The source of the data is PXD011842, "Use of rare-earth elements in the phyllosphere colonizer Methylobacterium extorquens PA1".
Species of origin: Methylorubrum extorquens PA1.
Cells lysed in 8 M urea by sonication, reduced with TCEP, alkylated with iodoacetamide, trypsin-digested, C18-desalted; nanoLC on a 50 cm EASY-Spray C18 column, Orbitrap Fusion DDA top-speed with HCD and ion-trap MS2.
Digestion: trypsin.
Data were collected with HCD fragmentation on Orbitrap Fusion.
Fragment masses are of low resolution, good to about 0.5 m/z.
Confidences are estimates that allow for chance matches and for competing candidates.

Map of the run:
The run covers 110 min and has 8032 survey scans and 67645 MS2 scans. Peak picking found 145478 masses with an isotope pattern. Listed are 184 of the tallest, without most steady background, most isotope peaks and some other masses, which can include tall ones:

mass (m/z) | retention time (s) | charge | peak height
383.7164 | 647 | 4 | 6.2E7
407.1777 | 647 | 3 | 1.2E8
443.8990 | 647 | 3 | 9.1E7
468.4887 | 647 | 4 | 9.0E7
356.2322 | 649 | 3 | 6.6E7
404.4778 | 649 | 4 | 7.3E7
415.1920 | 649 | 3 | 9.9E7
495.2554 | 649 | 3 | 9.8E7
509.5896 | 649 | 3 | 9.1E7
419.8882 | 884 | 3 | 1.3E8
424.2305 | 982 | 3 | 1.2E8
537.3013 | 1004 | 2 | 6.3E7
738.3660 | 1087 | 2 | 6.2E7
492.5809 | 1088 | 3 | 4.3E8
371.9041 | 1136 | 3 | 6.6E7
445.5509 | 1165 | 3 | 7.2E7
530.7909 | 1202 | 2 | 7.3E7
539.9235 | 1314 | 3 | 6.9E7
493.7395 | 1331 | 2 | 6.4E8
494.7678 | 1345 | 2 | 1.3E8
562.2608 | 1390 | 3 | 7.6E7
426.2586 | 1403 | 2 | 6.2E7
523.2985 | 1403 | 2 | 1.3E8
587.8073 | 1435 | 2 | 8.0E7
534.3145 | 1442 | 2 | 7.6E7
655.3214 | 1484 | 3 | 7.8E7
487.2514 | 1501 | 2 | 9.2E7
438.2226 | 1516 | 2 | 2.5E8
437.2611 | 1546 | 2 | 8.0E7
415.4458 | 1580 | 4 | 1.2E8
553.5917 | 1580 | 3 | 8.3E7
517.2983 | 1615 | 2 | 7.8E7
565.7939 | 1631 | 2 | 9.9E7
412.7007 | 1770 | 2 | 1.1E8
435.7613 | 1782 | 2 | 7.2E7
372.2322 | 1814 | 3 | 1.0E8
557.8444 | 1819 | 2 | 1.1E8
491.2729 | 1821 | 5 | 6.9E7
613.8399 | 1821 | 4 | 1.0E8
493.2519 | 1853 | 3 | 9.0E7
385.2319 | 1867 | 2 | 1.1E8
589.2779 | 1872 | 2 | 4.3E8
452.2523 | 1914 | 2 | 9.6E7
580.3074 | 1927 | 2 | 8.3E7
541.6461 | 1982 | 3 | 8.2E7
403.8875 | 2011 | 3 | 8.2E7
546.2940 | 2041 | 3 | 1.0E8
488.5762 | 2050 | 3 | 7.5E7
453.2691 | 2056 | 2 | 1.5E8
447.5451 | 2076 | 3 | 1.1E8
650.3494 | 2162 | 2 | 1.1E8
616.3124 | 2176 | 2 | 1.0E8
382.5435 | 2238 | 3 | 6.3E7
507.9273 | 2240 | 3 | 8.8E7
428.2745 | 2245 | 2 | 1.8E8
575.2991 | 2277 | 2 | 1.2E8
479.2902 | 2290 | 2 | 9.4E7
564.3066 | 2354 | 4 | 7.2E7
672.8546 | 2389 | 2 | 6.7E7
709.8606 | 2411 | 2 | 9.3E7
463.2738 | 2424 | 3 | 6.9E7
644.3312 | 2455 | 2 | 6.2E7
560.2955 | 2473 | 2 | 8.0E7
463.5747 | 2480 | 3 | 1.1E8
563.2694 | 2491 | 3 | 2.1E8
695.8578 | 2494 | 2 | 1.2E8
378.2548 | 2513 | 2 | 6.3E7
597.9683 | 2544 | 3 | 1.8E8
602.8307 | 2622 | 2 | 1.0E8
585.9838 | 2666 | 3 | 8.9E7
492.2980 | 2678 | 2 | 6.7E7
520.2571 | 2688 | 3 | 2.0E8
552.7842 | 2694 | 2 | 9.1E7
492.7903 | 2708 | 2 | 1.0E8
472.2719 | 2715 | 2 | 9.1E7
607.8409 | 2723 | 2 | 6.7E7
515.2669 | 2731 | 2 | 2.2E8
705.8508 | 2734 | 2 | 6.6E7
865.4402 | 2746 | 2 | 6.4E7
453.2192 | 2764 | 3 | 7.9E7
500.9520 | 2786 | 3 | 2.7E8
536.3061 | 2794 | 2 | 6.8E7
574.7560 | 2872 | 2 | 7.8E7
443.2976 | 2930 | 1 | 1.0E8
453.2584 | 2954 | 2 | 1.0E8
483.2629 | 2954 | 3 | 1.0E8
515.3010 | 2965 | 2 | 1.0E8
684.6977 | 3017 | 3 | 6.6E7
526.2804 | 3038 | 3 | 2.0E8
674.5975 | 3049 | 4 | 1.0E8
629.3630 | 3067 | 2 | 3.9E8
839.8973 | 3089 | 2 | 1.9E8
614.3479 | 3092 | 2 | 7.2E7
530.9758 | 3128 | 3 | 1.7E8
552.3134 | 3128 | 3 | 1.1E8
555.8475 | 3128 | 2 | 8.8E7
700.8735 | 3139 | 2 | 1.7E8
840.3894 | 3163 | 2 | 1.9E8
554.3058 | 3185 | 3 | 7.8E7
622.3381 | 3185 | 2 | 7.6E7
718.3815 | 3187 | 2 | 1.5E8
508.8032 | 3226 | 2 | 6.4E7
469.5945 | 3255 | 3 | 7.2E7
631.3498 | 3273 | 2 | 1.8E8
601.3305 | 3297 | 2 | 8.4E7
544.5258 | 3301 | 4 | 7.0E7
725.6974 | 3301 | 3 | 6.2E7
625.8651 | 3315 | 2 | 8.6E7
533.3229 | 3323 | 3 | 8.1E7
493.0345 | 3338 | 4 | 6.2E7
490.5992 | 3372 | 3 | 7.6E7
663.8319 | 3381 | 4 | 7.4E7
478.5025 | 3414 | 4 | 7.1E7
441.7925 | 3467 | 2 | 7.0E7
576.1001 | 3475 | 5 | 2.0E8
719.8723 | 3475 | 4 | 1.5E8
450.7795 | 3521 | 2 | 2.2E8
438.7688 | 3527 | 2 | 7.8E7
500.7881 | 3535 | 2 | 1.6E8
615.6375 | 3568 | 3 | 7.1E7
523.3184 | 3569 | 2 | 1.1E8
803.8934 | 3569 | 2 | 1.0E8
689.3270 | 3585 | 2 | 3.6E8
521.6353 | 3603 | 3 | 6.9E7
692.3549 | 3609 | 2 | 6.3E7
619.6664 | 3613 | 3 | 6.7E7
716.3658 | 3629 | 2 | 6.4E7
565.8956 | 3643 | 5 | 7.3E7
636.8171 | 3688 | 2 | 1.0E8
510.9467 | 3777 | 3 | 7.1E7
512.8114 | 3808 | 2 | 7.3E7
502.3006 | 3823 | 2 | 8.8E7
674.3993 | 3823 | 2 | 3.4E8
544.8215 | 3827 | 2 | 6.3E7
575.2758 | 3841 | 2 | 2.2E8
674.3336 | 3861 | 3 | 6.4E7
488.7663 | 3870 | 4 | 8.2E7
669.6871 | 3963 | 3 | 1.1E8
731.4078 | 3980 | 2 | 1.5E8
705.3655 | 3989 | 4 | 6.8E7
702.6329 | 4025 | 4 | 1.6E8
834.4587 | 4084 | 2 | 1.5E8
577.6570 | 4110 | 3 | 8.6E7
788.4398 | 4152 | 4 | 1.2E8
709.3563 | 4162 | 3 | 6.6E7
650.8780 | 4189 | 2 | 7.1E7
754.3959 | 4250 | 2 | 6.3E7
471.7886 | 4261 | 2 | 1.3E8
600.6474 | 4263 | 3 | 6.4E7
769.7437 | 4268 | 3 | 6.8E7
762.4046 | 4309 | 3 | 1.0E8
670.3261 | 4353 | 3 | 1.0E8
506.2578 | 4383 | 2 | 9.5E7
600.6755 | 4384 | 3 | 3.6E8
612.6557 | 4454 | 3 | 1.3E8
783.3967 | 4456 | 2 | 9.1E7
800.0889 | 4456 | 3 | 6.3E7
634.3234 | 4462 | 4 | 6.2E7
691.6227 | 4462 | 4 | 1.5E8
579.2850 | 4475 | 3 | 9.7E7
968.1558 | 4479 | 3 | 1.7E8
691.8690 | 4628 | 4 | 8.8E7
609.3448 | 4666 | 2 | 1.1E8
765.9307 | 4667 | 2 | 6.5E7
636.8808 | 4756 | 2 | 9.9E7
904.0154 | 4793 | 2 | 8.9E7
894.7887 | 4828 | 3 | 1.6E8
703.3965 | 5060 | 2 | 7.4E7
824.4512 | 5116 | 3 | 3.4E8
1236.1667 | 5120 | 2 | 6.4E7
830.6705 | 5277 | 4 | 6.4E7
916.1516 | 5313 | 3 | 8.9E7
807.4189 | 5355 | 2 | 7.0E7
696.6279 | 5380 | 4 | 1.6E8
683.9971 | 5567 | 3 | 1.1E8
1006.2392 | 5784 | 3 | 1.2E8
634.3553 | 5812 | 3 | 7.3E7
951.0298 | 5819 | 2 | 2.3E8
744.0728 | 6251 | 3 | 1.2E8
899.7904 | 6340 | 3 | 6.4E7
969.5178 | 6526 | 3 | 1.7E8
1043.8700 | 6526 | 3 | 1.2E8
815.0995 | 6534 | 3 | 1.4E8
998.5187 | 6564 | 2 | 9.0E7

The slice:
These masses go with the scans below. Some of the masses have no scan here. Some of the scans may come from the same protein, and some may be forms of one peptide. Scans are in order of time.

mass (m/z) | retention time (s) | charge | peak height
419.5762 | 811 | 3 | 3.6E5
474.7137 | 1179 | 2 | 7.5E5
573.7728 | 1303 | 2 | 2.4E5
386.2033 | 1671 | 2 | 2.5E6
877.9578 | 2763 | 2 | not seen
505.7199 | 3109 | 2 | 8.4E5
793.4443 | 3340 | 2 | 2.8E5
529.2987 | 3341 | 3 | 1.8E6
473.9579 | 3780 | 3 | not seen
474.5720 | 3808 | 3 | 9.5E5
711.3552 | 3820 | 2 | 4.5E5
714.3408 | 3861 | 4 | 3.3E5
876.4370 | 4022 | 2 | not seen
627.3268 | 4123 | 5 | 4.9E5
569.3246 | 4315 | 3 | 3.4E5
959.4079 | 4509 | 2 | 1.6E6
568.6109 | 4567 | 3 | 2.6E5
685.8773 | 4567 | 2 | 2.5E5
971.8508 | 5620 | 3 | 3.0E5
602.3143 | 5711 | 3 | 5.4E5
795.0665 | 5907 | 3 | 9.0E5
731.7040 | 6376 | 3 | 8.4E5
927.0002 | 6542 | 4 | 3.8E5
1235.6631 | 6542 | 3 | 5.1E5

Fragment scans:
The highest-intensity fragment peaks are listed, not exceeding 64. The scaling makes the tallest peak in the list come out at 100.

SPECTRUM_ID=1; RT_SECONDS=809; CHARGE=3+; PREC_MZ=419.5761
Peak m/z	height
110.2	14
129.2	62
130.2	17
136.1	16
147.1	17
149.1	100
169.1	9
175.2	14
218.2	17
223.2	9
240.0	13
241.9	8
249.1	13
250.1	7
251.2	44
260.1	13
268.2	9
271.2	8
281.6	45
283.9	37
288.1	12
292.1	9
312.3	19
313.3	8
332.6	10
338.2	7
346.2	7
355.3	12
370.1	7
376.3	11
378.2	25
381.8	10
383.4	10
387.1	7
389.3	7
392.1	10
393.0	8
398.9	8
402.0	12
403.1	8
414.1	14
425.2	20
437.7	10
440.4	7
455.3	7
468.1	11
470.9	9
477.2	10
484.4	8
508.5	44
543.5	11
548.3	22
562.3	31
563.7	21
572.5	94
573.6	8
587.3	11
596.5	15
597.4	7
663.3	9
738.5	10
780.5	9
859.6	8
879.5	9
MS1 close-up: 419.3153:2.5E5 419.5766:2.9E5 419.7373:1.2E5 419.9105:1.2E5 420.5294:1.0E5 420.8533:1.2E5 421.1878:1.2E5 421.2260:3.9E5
Assigned peaks: {"147.1": "y1", "218.2": "y2", "378.2": "y3", "477.2": "y4", "548.3": "y5", "663.3": "y6", "332.6": "y6^2", "859.6": "y8", "508.5": "y9^2", "572.5": "y10^2", "355.3": "b6^2", "780.5": "b7", "879.5": "b8", "440.4": "b8^2", "129.2": "y1-H2O", "346.2": "b6-H2O^2", "381.8": "y7^2 or b7-H2O^2"}
Candidate: LKRPVDAVC[Carbamidomethyl]AK (prob. 99%)

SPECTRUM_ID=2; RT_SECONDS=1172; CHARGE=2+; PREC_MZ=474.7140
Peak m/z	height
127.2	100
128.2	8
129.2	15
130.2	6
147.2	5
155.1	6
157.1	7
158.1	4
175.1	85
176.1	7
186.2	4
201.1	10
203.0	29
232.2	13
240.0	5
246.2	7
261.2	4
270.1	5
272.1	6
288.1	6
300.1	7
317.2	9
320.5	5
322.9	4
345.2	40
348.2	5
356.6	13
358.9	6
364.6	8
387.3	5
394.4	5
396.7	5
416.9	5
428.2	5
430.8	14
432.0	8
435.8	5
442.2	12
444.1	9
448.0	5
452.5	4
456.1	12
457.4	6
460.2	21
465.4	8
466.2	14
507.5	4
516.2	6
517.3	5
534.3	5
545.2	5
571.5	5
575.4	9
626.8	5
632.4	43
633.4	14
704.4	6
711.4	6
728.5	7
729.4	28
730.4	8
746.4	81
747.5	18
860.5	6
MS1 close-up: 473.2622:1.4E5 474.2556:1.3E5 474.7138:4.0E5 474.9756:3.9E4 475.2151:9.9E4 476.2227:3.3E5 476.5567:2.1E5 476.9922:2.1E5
Assigned peaks: {"232.2": "y2", "345.2": "y3", "460.2": "y4", "575.4": "y5", "632.4": "y6", "746.4": "y7", "203.0": "b2", "317.2": "b3", "157.1": "y1-H2O", "442.2": "y4-H2O", "729.4": "y7-NH3", "300.1": "b3-NH3", "175.1": "y1 or a2", "633.4": "y6 iso1", "730.4": "y7-NH3 iso1", "747.5": "y7 iso1"}
Candidate: AMNGDDLGR (prob. 99%)

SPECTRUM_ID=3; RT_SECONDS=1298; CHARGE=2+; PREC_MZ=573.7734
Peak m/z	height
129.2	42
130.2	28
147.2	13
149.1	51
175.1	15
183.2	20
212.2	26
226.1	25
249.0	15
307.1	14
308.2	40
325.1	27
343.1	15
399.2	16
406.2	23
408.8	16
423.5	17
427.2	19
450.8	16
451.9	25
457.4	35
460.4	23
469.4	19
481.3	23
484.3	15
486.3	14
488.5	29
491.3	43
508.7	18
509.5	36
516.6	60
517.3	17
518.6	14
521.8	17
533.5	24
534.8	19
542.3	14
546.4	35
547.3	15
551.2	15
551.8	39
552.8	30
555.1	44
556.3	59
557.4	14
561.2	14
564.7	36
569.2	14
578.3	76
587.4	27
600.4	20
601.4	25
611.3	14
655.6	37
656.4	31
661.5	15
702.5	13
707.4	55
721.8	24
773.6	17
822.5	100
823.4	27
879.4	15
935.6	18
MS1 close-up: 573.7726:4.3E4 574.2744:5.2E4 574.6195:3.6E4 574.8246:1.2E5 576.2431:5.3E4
Assigned peaks: {"175.1": "y1", "491.3": "y5", "578.3": "y6", "707.4": "y7", "822.5": "y8", "935.6": "y9", "212.2": "b2", "325.1": "b3", "569.2": "b5", "307.1": "b3-H2O", "308.2": "b3-NH3", "564.7": "parent-H2O^2", "823.4": "y8 iso1"}
Candidate: NPLDESGSTAR (prob. 99%)

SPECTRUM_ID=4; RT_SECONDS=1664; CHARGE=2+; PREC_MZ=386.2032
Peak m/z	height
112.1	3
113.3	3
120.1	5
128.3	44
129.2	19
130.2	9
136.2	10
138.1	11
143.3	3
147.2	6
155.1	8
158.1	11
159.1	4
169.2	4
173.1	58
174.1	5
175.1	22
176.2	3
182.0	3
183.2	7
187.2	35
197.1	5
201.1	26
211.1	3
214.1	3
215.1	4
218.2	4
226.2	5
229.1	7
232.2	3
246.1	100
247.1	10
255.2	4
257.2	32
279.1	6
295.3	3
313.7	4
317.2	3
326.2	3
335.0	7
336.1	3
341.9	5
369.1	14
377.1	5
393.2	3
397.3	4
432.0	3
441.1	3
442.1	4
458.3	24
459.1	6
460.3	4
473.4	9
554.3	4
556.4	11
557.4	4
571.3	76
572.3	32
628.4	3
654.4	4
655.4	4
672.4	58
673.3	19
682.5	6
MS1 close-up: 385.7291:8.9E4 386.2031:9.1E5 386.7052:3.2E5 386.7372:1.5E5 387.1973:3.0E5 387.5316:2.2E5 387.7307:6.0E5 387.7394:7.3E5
Assigned peaks: {"175.1": "y1", "246.1": "y2", "458.3": "y4", "571.3": "y5", "628.4": "y6", "201.1": "b2", "158.1": "y1-NH3", "229.1": "y2-NH3", "326.2": "y3-NH3", "554.3": "y5-NH3", "173.1": "a2", "459.1": "y4 iso1", "572.3": "y5 iso1"}
Candidate: [Acetyl]-TGLDPAR (prob. 75%)

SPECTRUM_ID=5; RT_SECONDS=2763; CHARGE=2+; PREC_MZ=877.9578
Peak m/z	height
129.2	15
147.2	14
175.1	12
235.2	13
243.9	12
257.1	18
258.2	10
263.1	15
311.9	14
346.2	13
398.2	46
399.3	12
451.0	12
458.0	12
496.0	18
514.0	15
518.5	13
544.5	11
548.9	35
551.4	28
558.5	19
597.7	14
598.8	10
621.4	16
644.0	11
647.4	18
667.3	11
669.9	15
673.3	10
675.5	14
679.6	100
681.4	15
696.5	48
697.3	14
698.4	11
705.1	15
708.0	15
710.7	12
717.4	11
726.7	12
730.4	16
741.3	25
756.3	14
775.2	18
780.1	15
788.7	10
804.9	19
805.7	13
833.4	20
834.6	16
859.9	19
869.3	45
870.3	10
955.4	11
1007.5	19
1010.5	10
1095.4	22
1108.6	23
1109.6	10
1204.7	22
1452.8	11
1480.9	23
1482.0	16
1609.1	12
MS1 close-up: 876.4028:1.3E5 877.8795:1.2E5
Assigned peaks: {"147.2": "y1", "346.2": "y3", "518.5": "y5", "647.4": "y6", "1010.5": "y9", "1204.7": "y11", "708.0": "y13^2", "551.4": "b5", "1108.6": "b10", "669.9": "b12^2", "1480.9": "b14", "129.2": "y1-H2O", "696.5": "b13-H2O^2", "1452.8": "a14", "869.3": "parent-H2O^2", "1109.6": "b10 iso1", "1482.0": "b14 iso1"}
Candidate: SRPPLPPFTDETAAQK (prob. 99%)

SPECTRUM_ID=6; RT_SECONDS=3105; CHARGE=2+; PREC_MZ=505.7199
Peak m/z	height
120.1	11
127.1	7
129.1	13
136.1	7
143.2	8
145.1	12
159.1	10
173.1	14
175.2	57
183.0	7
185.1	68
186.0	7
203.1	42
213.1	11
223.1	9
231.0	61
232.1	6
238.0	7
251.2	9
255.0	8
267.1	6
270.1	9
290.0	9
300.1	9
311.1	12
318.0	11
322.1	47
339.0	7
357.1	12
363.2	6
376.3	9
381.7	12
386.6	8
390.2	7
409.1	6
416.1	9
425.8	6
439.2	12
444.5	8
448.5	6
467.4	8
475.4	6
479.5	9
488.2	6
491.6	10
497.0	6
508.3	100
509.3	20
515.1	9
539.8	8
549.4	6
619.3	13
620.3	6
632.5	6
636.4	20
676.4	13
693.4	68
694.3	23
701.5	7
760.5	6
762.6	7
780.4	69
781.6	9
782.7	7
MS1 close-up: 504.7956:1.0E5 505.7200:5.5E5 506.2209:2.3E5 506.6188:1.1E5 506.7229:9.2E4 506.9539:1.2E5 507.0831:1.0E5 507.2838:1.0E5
Assigned peaks: {"175.2": "y1", "322.1": "y2", "508.3": "y3", "636.4": "y4", "693.4": "y5", "780.4": "y6", "231.0": "b2", "318.0": "b3", "619.3": "y4-NH3", "213.1": "b2-H2O", "300.1": "b3-H2O", "357.1": "b4-H2O", "203.1": "a2", "120.1": "immonium F", "159.1": "immonium W", "509.3": "y3 iso1", "620.3": "y4-NH3 iso1", "694.3": "y5 iso1", "781.6": "y6 iso1"}
Candidate: DDSGQWFR (prob. 99%)

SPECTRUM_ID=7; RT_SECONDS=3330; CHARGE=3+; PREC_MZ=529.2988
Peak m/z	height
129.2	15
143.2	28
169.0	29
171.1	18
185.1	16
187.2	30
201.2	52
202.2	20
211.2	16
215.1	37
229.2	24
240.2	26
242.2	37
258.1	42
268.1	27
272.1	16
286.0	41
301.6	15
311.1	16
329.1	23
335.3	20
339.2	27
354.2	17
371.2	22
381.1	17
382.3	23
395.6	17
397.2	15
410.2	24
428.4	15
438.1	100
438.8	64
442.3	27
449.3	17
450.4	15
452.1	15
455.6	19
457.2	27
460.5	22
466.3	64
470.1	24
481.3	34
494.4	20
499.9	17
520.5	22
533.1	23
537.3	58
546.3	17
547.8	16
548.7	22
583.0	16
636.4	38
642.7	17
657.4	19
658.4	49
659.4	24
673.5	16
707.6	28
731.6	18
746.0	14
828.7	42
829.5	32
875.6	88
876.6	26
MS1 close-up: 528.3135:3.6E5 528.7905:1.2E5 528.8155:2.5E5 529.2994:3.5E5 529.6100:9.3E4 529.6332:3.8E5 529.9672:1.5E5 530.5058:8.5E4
Assigned peaks: {"185.1": "y3^2", "466.3": "y4", "537.3": "y5", "636.4": "y6", "875.6": "y9", "438.1": "y9^2", "215.1": "b2", "286.0": "b3", "339.2": "b4-H2O", "187.2": "a2", "258.1": "a3", "442.3": "a5", "876.6": "y9 iso1"}
Candidate: VDAALAGLPAAVAPHGR (prob. 99%)

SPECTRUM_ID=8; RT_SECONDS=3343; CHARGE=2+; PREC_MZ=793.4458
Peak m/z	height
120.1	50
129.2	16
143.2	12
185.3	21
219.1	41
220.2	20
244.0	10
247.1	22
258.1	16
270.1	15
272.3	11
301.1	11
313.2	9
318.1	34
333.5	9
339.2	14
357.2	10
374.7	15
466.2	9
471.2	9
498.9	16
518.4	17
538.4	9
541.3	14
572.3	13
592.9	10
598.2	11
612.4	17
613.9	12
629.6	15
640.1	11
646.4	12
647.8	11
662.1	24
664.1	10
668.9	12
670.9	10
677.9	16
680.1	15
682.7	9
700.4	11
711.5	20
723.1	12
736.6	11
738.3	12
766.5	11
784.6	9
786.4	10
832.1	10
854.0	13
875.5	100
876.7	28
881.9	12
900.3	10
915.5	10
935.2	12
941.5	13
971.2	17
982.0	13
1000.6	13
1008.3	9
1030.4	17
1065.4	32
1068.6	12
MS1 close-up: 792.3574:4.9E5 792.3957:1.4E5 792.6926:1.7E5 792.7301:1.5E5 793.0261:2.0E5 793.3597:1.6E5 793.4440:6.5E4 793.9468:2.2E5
Assigned peaks: {"466.2": "y4", "875.5": "y9", "357.2": "b4", "541.3": "b6", "598.2": "b7", "711.5": "b8", "339.2": "b4-H2O", "258.1": "a3", "784.6": "parent-H2O^2", "876.7": "y9 iso1"}
Candidate: VDAALAGLPAAVAPHGR (prob. 90%)

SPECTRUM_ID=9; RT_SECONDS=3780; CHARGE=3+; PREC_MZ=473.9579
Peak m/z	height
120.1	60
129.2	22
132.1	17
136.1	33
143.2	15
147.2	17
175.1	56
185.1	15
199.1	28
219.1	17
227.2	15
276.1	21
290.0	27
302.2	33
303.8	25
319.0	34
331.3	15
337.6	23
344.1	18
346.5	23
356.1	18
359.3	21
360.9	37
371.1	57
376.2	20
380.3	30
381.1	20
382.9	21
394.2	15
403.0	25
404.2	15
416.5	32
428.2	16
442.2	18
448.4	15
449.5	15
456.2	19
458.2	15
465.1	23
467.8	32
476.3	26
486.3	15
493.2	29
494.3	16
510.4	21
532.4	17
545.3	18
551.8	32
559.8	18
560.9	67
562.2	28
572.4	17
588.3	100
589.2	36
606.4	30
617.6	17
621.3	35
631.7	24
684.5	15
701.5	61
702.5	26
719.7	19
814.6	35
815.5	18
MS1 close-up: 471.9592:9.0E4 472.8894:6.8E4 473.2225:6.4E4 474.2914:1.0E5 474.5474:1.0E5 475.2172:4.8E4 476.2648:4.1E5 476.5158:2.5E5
Assigned peaks: {"175.1": "y1", "588.3": "y4", "701.5": "y5", "814.6": "y6", "380.3": "b3", "493.2": "b4", "606.4": "b5", "303.8": "b5^2", "719.7": "b6", "476.3": "b4-NH3", "589.2": "y4 iso1", "702.5": "y5 iso1", "815.5": "y6 iso1"}
Candidate: KNHLLLLNLWR (prob. 99%)

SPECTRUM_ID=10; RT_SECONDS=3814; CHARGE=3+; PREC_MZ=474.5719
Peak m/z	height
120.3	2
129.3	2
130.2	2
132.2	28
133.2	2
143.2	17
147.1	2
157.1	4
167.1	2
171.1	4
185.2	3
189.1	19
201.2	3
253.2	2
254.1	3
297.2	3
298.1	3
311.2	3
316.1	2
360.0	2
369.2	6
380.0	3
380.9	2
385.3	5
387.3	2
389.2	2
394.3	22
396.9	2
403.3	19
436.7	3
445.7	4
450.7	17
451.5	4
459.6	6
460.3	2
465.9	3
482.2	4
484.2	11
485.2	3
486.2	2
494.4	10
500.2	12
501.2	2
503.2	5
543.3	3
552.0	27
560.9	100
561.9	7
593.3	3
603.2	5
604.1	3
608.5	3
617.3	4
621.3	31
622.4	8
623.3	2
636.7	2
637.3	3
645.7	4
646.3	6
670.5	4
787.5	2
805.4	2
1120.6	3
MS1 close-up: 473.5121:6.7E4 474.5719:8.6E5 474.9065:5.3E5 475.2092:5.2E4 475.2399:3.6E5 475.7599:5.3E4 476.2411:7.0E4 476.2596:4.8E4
Assigned peaks: {"132.2": "y1", "189.1": "y2", "254.1": "b2", "369.2": "b3", "185.2": "b3^2", "484.2": "b4", "621.3": "b5", "311.2": "b5^2", "805.4": "b7", "403.3": "b7^2", "503.2": "b9^2", "1120.6": "b10", "560.9": "b10^2", "603.2": "b5-H2O", "394.3": "b7-H2O^2", "450.7": "b8-H2O^2", "494.4": "b9-H2O^2", "552.0": "b10-H2O^2", "593.3": "a5", "485.2": "b4 iso1", "622.4": "b5 iso1"}
Candidate: RPDDHPSLSDLGL (prob. 99%)

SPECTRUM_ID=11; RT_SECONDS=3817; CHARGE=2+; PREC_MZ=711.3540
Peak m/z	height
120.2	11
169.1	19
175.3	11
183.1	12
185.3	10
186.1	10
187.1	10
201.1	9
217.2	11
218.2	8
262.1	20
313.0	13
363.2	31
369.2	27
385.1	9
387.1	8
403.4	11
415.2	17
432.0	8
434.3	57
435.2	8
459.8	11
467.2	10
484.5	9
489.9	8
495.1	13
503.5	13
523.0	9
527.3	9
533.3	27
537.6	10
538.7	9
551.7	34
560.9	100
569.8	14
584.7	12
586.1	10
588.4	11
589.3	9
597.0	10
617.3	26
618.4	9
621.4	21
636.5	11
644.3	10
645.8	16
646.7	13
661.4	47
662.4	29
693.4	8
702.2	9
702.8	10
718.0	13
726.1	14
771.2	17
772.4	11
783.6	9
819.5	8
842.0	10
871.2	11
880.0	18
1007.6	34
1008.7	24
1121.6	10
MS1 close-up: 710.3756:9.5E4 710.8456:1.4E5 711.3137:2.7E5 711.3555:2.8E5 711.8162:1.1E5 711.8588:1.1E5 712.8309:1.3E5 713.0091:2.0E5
The same neutral mass as scan 10, in a different charge state and at about the same time. Shared peaks include that scan's b3, b5 and b10^2.
Assigned peaks: {"617.3": "y6", "527.3": "y10^2", "369.2": "b3", "621.4": "b5", "560.9": "b10^2", "467.2": "b4-NH3", "618.4": "y6 iso1"}
Candidate: RPDDHPSLSDLGL (prob. 99%)

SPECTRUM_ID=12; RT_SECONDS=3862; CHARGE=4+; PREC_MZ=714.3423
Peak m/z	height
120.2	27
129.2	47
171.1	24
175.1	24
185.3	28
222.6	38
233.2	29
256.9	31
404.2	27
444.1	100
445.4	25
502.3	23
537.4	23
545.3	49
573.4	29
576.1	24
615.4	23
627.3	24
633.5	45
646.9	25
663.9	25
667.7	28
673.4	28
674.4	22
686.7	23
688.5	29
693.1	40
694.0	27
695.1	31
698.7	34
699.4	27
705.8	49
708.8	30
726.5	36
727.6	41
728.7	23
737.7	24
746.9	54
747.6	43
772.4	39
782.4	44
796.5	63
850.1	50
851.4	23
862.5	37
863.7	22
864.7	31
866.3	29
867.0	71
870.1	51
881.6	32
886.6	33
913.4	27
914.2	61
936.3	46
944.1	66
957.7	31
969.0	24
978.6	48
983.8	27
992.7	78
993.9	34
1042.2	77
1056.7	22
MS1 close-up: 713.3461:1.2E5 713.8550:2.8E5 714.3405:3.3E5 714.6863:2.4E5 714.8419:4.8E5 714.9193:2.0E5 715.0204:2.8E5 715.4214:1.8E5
Assigned peaks: {"175.1": "y1", "444.1": "y4", "545.3": "y5", "673.4": "y6", "772.4": "y7", "708.8": "y19^3", "746.9": "y20^3", "129.2": "b2", "502.3": "b5", "850.1": "b15^2", "936.3": "b17^2", "992.7": "b18^2", "1042.2": "b19^2", "851.4": "a8", "120.2": "immonium F"}
Candidate: GAEPFDDFRPQVHDSDGLVVQTPGDR (prob. 99%)

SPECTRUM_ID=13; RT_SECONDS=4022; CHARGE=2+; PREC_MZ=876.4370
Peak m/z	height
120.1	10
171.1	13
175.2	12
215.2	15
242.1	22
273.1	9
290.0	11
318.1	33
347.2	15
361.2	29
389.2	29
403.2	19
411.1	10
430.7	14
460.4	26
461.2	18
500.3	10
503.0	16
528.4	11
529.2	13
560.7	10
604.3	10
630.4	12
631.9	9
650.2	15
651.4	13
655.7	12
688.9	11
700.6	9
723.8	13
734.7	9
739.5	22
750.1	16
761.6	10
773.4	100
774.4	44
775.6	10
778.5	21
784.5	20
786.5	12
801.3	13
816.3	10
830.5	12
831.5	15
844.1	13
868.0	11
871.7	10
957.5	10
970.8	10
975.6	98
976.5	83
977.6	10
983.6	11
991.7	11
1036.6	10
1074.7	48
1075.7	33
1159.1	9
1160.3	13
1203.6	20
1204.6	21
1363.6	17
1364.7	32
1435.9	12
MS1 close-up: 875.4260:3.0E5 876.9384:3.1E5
Assigned peaks: {"175.2": "y1", "347.2": "y3", "460.4": "y4", "773.4": "y7", "975.6": "y9", "1074.7": "y10", "1203.6": "y11", "1363.6": "y12", "318.1": "b3", "389.2": "b4", "957.5": "y9-H2O", "361.2": "a4", "774.4": "y7 iso1", "1075.7": "y10 iso1"}
Candidate: FGLAC[Carbamidomethyl]EVTTPTDIATR (prob. 99%)

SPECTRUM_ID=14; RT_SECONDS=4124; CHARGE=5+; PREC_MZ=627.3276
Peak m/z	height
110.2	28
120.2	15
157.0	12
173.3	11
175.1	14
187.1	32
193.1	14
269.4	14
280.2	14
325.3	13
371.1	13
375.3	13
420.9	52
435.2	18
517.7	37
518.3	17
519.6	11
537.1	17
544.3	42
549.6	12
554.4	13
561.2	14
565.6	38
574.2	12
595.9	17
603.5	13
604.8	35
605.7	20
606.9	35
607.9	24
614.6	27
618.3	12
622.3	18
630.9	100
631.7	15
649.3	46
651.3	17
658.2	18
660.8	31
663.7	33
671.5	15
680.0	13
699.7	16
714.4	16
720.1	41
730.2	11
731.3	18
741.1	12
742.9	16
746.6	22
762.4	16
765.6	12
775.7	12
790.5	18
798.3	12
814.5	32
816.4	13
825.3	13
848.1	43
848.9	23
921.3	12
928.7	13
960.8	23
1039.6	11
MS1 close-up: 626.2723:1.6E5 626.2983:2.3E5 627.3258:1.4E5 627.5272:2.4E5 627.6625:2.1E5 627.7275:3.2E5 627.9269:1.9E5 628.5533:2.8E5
Assigned peaks: {"175.1": "y1", "375.3": "y3", "561.2": "y5", "658.2": "y6", "814.5": "y7", "630.9": "y11^2", "742.9": "y13^2", "848.1": "y15^2", "565.6": "y15^3", "371.1": "b3", "714.4": "b6", "549.6": "b9^2", "606.9": "b10^2", "663.7": "b11^2", "720.1": "b12^2", "825.3": "b14^2", "187.1": "a2", "960.8": "b8 or y17^2", "110.2": "immonium H", "120.2": "immonium F"}
Candidate: DVRPVFFVHDLIPISHPEYGRPGEAER (prob. 99%)

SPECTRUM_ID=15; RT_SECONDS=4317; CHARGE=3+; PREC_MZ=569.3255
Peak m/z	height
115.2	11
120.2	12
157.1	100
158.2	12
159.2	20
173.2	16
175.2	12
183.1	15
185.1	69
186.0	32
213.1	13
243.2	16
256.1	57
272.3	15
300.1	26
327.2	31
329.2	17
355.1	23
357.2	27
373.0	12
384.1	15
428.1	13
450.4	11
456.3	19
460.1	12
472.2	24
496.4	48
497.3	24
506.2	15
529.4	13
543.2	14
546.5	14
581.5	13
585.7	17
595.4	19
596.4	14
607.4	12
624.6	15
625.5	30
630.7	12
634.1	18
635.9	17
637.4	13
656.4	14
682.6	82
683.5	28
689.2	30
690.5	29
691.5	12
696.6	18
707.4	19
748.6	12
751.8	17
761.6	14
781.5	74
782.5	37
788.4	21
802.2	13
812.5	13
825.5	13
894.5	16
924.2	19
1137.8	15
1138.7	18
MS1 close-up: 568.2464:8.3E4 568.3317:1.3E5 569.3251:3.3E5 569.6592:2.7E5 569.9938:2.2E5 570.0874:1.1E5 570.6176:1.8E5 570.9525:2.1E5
Assigned peaks: {"175.2": "y1", "213.1": "y3^2", "496.4": "y4", "595.4": "y5", "682.6": "y6", "781.5": "y7", "894.5": "y8", "1137.8": "y11", "634.1": "y12^2", "690.5": "y13^2", "761.6": "y15^2", "185.1": "b2", "256.1": "b3", "327.2": "b4", "812.5": "b9", "157.1": "a2 or y1-H2O", "683.5": "y6 iso1", "782.5": "y7 iso1"}
Candidate: ALAALEGADIVSVAHLR (prob. 99%)

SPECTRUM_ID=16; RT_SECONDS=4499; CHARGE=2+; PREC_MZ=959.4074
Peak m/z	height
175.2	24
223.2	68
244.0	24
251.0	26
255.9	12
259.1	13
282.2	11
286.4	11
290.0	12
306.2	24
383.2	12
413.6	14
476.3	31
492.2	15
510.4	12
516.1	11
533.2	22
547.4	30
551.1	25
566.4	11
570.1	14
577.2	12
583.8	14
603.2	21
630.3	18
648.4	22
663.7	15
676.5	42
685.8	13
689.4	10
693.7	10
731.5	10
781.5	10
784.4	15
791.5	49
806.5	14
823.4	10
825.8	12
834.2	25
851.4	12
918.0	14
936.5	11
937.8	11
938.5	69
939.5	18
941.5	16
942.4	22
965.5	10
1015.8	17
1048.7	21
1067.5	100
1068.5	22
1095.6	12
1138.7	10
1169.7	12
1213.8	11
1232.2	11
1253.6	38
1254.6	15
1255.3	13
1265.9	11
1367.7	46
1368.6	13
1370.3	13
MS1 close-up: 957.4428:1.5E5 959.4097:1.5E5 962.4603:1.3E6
Assigned peaks: {"175.2": "y1", "306.2": "y2", "476.3": "y4", "547.4": "y5", "676.5": "y6", "791.5": "y7", "938.5": "y8", "1067.5": "y9", "1253.6": "y10", "1367.7": "y11", "851.4": "b7", "533.2": "b5-H2O", "223.2": "a2", "823.4": "a7", "939.5": "y8 iso1", "1068.5": "y9 iso1", "1254.6": "y10 iso1", "1368.6": "y11 iso1"}
Candidate: SYGNENWEFDEAGLMR (prob. 99%)

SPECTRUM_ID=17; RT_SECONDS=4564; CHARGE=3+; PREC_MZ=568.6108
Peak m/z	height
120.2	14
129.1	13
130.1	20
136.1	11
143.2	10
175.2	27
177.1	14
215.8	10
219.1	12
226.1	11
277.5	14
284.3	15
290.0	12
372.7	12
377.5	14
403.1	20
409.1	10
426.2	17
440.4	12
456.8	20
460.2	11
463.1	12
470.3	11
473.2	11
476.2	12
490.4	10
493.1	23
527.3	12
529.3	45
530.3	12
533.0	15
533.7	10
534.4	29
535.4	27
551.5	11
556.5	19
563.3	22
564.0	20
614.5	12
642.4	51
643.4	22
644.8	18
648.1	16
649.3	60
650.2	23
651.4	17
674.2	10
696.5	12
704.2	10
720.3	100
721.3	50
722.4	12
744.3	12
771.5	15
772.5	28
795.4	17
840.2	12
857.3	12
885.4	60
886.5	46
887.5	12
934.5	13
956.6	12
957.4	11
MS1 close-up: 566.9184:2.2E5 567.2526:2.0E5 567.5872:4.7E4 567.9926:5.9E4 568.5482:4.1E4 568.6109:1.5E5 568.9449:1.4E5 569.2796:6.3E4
Assigned peaks: {"175.2": "y1", "290.0": "y2", "403.1": "y3", "534.4": "y4", "649.3": "y5", "720.3": "y6", "529.3": "b4", "642.4": "b5", "771.5": "b6", "885.4": "b7", "129.1": "a1", "530.3": "b4 iso1", "643.4": "b5 iso1", "650.2": "y5 iso1", "721.3": "y6 iso1"}
Candidate: RGWEIENVADMLDR (prob. 99%)

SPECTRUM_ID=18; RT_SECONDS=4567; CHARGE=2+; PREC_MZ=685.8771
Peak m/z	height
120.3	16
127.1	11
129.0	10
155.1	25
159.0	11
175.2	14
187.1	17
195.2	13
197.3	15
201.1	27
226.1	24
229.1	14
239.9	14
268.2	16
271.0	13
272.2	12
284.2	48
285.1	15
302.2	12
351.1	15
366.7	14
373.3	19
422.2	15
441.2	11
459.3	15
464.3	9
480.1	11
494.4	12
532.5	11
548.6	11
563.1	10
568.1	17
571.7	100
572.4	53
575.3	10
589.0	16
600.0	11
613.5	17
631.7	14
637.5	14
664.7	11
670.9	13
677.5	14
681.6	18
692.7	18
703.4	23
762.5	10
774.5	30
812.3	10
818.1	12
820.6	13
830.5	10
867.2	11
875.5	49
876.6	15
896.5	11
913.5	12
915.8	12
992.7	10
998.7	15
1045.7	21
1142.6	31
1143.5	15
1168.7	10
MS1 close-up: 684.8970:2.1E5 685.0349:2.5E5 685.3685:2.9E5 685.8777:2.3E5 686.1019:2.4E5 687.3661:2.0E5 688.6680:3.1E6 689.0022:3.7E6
Assigned peaks: {"175.2": "y1", "459.3": "y5", "572.4": "y6", "703.4": "y7", "774.5": "y8", "875.5": "y9", "1045.7": "y11", "1142.6": "y12", "571.7": "y12^2", "229.1": "b2", "441.2": "y5-H2O", "201.1": "a2", "876.6": "y9 iso1", "1143.5": "y12 iso1"}
Candidate: VEPGITAMLAAAAR (prob. 99%)

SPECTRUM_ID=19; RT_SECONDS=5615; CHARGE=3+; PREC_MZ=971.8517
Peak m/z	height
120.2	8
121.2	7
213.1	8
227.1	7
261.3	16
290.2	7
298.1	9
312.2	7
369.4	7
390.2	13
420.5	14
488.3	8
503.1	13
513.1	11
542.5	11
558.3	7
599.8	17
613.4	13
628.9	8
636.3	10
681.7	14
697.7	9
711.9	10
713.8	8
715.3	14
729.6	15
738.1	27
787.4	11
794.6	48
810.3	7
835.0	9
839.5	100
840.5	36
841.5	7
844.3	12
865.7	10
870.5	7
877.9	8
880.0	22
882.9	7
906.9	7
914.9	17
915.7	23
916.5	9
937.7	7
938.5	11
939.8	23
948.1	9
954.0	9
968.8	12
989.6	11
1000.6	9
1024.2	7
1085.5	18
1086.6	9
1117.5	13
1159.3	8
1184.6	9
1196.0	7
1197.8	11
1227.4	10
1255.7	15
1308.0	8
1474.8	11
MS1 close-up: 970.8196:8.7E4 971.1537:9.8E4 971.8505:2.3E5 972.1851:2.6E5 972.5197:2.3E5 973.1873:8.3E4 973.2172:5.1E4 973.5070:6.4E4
Assigned peaks: {"542.5": "y6", "613.4": "y7", "839.5": "y9", "420.5": "y9^2", "938.5": "y10", "1085.5": "y11", "261.3": "b2", "390.2": "b3", "503.1": "b4", "1474.8": "b13", "738.1": "b13^2", "794.6": "b14^2", "844.3": "b15^2", "914.9": "b17^2", "870.5": "b16-H2O^2", "835.0": "y17^2 or b15-H2O^2", "120.2": "immonium F", "840.5": "y9 iso1"}
Candidate: LFEIPSRTEATDNIVAAFVPEAPVAAGK (prob. 90%)

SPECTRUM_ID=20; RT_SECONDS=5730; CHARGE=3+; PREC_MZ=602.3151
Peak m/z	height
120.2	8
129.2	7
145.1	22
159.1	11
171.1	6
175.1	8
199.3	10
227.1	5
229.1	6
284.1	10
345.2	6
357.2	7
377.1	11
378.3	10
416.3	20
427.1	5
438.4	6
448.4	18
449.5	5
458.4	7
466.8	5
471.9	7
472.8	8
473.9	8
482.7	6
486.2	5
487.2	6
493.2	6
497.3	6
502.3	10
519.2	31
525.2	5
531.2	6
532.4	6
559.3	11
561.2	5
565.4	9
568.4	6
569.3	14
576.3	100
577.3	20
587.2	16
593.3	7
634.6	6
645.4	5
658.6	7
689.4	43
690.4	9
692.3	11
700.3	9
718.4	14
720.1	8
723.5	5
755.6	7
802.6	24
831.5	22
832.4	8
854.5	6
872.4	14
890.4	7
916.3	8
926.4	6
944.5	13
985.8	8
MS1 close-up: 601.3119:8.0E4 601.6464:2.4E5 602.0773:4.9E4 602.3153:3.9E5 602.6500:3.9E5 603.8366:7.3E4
Assigned peaks: {"175.1": "y1", "377.1": "y3", "448.4": "y4", "519.2": "y5", "576.3": "y6", "689.4": "y7", "345.2": "y7^2", "802.6": "y8", "458.4": "y9^2", "587.2": "b6", "890.4": "b9", "565.4": "y11-H2O^2", "569.3": "b6-H2O", "872.4": "b9-H2O", "145.1": "a2", "502.3": "b10^2 or y5-NH3", "449.5": "y4 iso1", "577.3": "y6 iso1", "690.4": "y7 iso1"}
Candidate: TAPADMATMIIIGAATTR (prob. 99%)

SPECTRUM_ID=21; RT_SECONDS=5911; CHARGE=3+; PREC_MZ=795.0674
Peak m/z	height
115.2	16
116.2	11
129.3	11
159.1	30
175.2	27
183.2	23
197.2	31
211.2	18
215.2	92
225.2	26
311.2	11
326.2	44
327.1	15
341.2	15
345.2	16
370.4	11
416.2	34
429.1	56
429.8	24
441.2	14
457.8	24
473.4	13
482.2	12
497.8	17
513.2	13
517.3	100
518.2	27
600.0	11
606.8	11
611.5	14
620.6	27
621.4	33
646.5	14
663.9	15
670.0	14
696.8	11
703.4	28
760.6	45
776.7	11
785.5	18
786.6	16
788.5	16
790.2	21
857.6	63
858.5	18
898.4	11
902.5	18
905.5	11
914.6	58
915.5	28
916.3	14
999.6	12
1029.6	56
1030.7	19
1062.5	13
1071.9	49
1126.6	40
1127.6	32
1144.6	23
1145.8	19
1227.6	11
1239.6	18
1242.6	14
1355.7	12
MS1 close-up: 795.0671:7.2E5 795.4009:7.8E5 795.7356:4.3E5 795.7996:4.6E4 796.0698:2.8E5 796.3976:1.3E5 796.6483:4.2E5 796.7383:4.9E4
Assigned peaks: {"175.2": "y1", "345.2": "y3", "416.2": "y4", "517.3": "y5", "703.4": "y6", "760.6": "y7", "857.6": "y8", "914.6": "y9", "457.8": "y9^2", "1239.6": "y12", "620.6": "y12^2", "1144.6": "b11", "621.4": "b12^2", "611.5": "y12-H2O^2", "225.2": "b2-H2O", "898.4": "b9-H2O", "1126.6": "b11-H2O", "215.2": "a2", "1029.6": "y10 or b10", "159.1": "immonium W", "518.2": "y5 iso1", "858.5": "y8 iso1", "915.5": "y9 iso1", "1145.8": "b11 iso1"}
Candidate: EIGGGFAHFLDPLDGPGWTAAVR (prob. 99%)

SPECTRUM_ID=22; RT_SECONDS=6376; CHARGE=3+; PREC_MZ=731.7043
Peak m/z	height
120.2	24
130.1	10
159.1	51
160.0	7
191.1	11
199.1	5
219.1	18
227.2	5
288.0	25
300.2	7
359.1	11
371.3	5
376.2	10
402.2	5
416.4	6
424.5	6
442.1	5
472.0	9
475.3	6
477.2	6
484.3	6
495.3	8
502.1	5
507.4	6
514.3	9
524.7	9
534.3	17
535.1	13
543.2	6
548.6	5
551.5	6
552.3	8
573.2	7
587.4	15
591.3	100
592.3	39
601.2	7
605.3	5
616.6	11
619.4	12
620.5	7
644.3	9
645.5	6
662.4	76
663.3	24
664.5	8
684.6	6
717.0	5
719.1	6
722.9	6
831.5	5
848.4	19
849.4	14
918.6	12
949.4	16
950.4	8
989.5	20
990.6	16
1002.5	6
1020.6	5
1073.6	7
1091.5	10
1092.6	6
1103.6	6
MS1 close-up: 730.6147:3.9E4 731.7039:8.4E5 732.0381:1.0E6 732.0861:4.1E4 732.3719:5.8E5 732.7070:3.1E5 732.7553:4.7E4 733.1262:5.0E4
Assigned peaks: {"376.2": "y3", "477.2": "y4", "534.3": "y5", "591.3": "y6", "662.4": "y7", "848.4": "y8", "949.4": "y9", "475.3": "y9^2", "1020.6": "y10", "1091.5": "y11", "219.1": "b2", "619.4": "b6", "918.6": "b9", "989.5": "b10", "495.3": "b10^2", "587.4": "b12^2", "573.2": "y6-H2O", "644.3": "y7-H2O", "1002.5": "y10-H2O", "601.2": "b6-H2O", "191.1": "a2", "359.1": "y3-NH3 or b4-H2O", "159.1": "immonium W", "592.3": "y6 iso1", "663.3": "y7 iso1", "950.4": "y9 iso1", "990.6": "b10 iso1", "1092.6": "y11 iso1"}
Candidate: FASAEILADAIAATWAGGTSNR (prob. 99%)

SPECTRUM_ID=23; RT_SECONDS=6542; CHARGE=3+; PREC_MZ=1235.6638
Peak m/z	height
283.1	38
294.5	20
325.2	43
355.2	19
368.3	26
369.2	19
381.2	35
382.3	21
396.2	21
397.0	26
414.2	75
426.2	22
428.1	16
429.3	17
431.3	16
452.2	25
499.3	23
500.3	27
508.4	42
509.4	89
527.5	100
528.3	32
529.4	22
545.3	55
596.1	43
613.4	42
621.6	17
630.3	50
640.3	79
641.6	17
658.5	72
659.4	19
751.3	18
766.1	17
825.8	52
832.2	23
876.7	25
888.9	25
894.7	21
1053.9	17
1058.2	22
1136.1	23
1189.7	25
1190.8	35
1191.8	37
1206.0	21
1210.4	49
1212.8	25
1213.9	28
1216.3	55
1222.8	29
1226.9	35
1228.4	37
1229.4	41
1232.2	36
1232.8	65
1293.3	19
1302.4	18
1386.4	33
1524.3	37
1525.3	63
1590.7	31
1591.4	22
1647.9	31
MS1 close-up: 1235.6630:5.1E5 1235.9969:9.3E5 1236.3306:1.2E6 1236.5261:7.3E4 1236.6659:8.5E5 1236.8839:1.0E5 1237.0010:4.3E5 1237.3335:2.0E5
Assigned peaks: {"508.4": "y4", "621.6": "y5", "894.7": "y8", "1189.7": "y11", "630.3": "y19^3", "825.8": "y25^3", "1302.4": "y26^2", "1524.3": "y30^2", "414.2": "b5", "527.5": "b6", "658.5": "b7", "1647.9": "b34^2", "1293.3": "y26-H2O^2", "283.1": "b4-H2O", "396.2": "b5-H2O", "509.4": "b6-H2O", "640.3": "b7-H2O", "499.3": "a6", "659.4": "b7 iso1"}
Candidate: GATALLMPSFIEGYGLPVVEAAASGLPVVASDIPVHR (prob. 90%)

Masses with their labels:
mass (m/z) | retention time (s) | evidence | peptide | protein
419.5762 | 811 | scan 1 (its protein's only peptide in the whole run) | LKRPVDAVC[Carbamidomethyl]AK | Uncharacterized protein (A0A2N9AZ19) (rests on one peptide)
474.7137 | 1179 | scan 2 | AMNGDDLGR | PRC-barrel domain protein (A0A2N9AQ00)
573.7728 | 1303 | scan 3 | NPLDESGSTAR | bchI
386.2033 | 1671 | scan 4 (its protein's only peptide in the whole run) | [Acetyl]-TGLDPAR (uncertain) | EAL domain-containing protein (A0AAX3WCV3), if the peptide is right (rests on one peptide)
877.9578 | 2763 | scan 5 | SRPPLPPFTDETAAQK | DUF1348 family protein (B7KUL4)
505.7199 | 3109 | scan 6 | DDSGQWFR | DUF1348 family protein (B7KUL4)
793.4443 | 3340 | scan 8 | VDAALAGLPAAVAPHGR | Glycosyltransferase family 4 protein (A0AAX3WGJ3)
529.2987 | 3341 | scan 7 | VDAALAGLPAAVAPHGR | Glycosyltransferase family 4 protein (A0AAX3WGJ3)
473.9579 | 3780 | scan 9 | KNHLLLLNLWR | Glycosyltransferase family 4 protein (A0AAX3WGJ3)
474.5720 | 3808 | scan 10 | RPDDHPSLSDLGL | DUF1348 family protein (B7KUL4)
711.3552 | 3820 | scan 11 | RPDDHPSLSDLGL | DUF1348 family protein (B7KUL4)
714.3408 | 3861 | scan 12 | GAEPFDDFRPQVHDSDGLVVQTPGDR | Glucan biosynthesis protein D (A0A1S1NVQ3)
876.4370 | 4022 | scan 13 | FGLAC[Carbamidomethyl]EVTTPTDIATR | bchI
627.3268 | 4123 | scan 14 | DVRPVFFVHDLIPISHPEYGRPGEAER | Glycosyltransferase family 4 protein (A0AAX3WGJ3)
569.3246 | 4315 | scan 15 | ALAALEGADIVSVAHLR | bchI
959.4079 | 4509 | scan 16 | SYGNENWEFDEAGLMR | DUF1348 family protein (B7KUL4)
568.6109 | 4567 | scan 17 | RGWEIENVADMLDR | Glycosyltransferase family 4 protein (A0AAX3WGJ3)
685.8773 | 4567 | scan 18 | VEPGITAMLAAAAR | cobJ
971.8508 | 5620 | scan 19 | LFEIPSRTEATDNIVAAFVPEAPVAAGK | Glucan biosynthesis protein D (A0A1S1NVQ3)
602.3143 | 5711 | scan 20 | TAPADMATMIIIGAATTR | cobJ
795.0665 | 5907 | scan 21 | EIGGGFAHFLDPLDGPGWTAAVR | Glycosyltransferase family 4 protein (A0AAX3WGJ3)
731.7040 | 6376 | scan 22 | FASAEILADAIAATWAGGTSNR | queE
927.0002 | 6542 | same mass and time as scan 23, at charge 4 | GATALLMPSFIEGYGLPVVEAAASGLPVVASDIPVHR | Glycosyltransferase family 4 protein (A0AAX3WGJ3)
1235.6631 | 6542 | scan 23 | GATALLMPSFIEGYGLPVVEAAASGLPVVASDIPVHR | Glycosyltransferase family 4 protein (A0AAX3WGJ3)

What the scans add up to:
- Scans 3, 13 and 15: 3 peptides of Mg-protoporphyrin IX chelatase (bchI, A0AAX3W8N2, Methylorubrum extorquens). These scans cover residues 194-209, 285-301 and 315-325 of its 337 residues.
- Scans 5, 6, 10, 11 and 16: 4 peptides of DUF1348 family protein (Mchl_3423, B7KUL4, Methylorubrum extorquens). These scans cover residues 2-17, 94-117 and 142-154 of its 154 residues.
- Scans 7, 8, 9, 14, 17, 21 and 23: 6 peptides of Glycosyltransferase family 4 protein (KEC54_25900, A0AAX3WGJ3, Methylorubrum extorquens). These scans cover residues 165-191, 269-279, 302-315, 340-399 and 431-447 of its 456 residues.
- Scans 12 and 19: 2 peptides of Glucan biosynthesis protein D (BK022_23800, A0A1S1NVQ3, Methylorubrum extorquens). These scans cover residues 311-336 and 401-428 of its 558 residues.
- Scans 18 and 20: 2 peptides of Precorrin-3B C(17)-methyltransferase (cobJ, A0AAX3WNA9, Methylorubrum extorquens). These scans cover residues 112-125 and 217-234 of its 253 residues.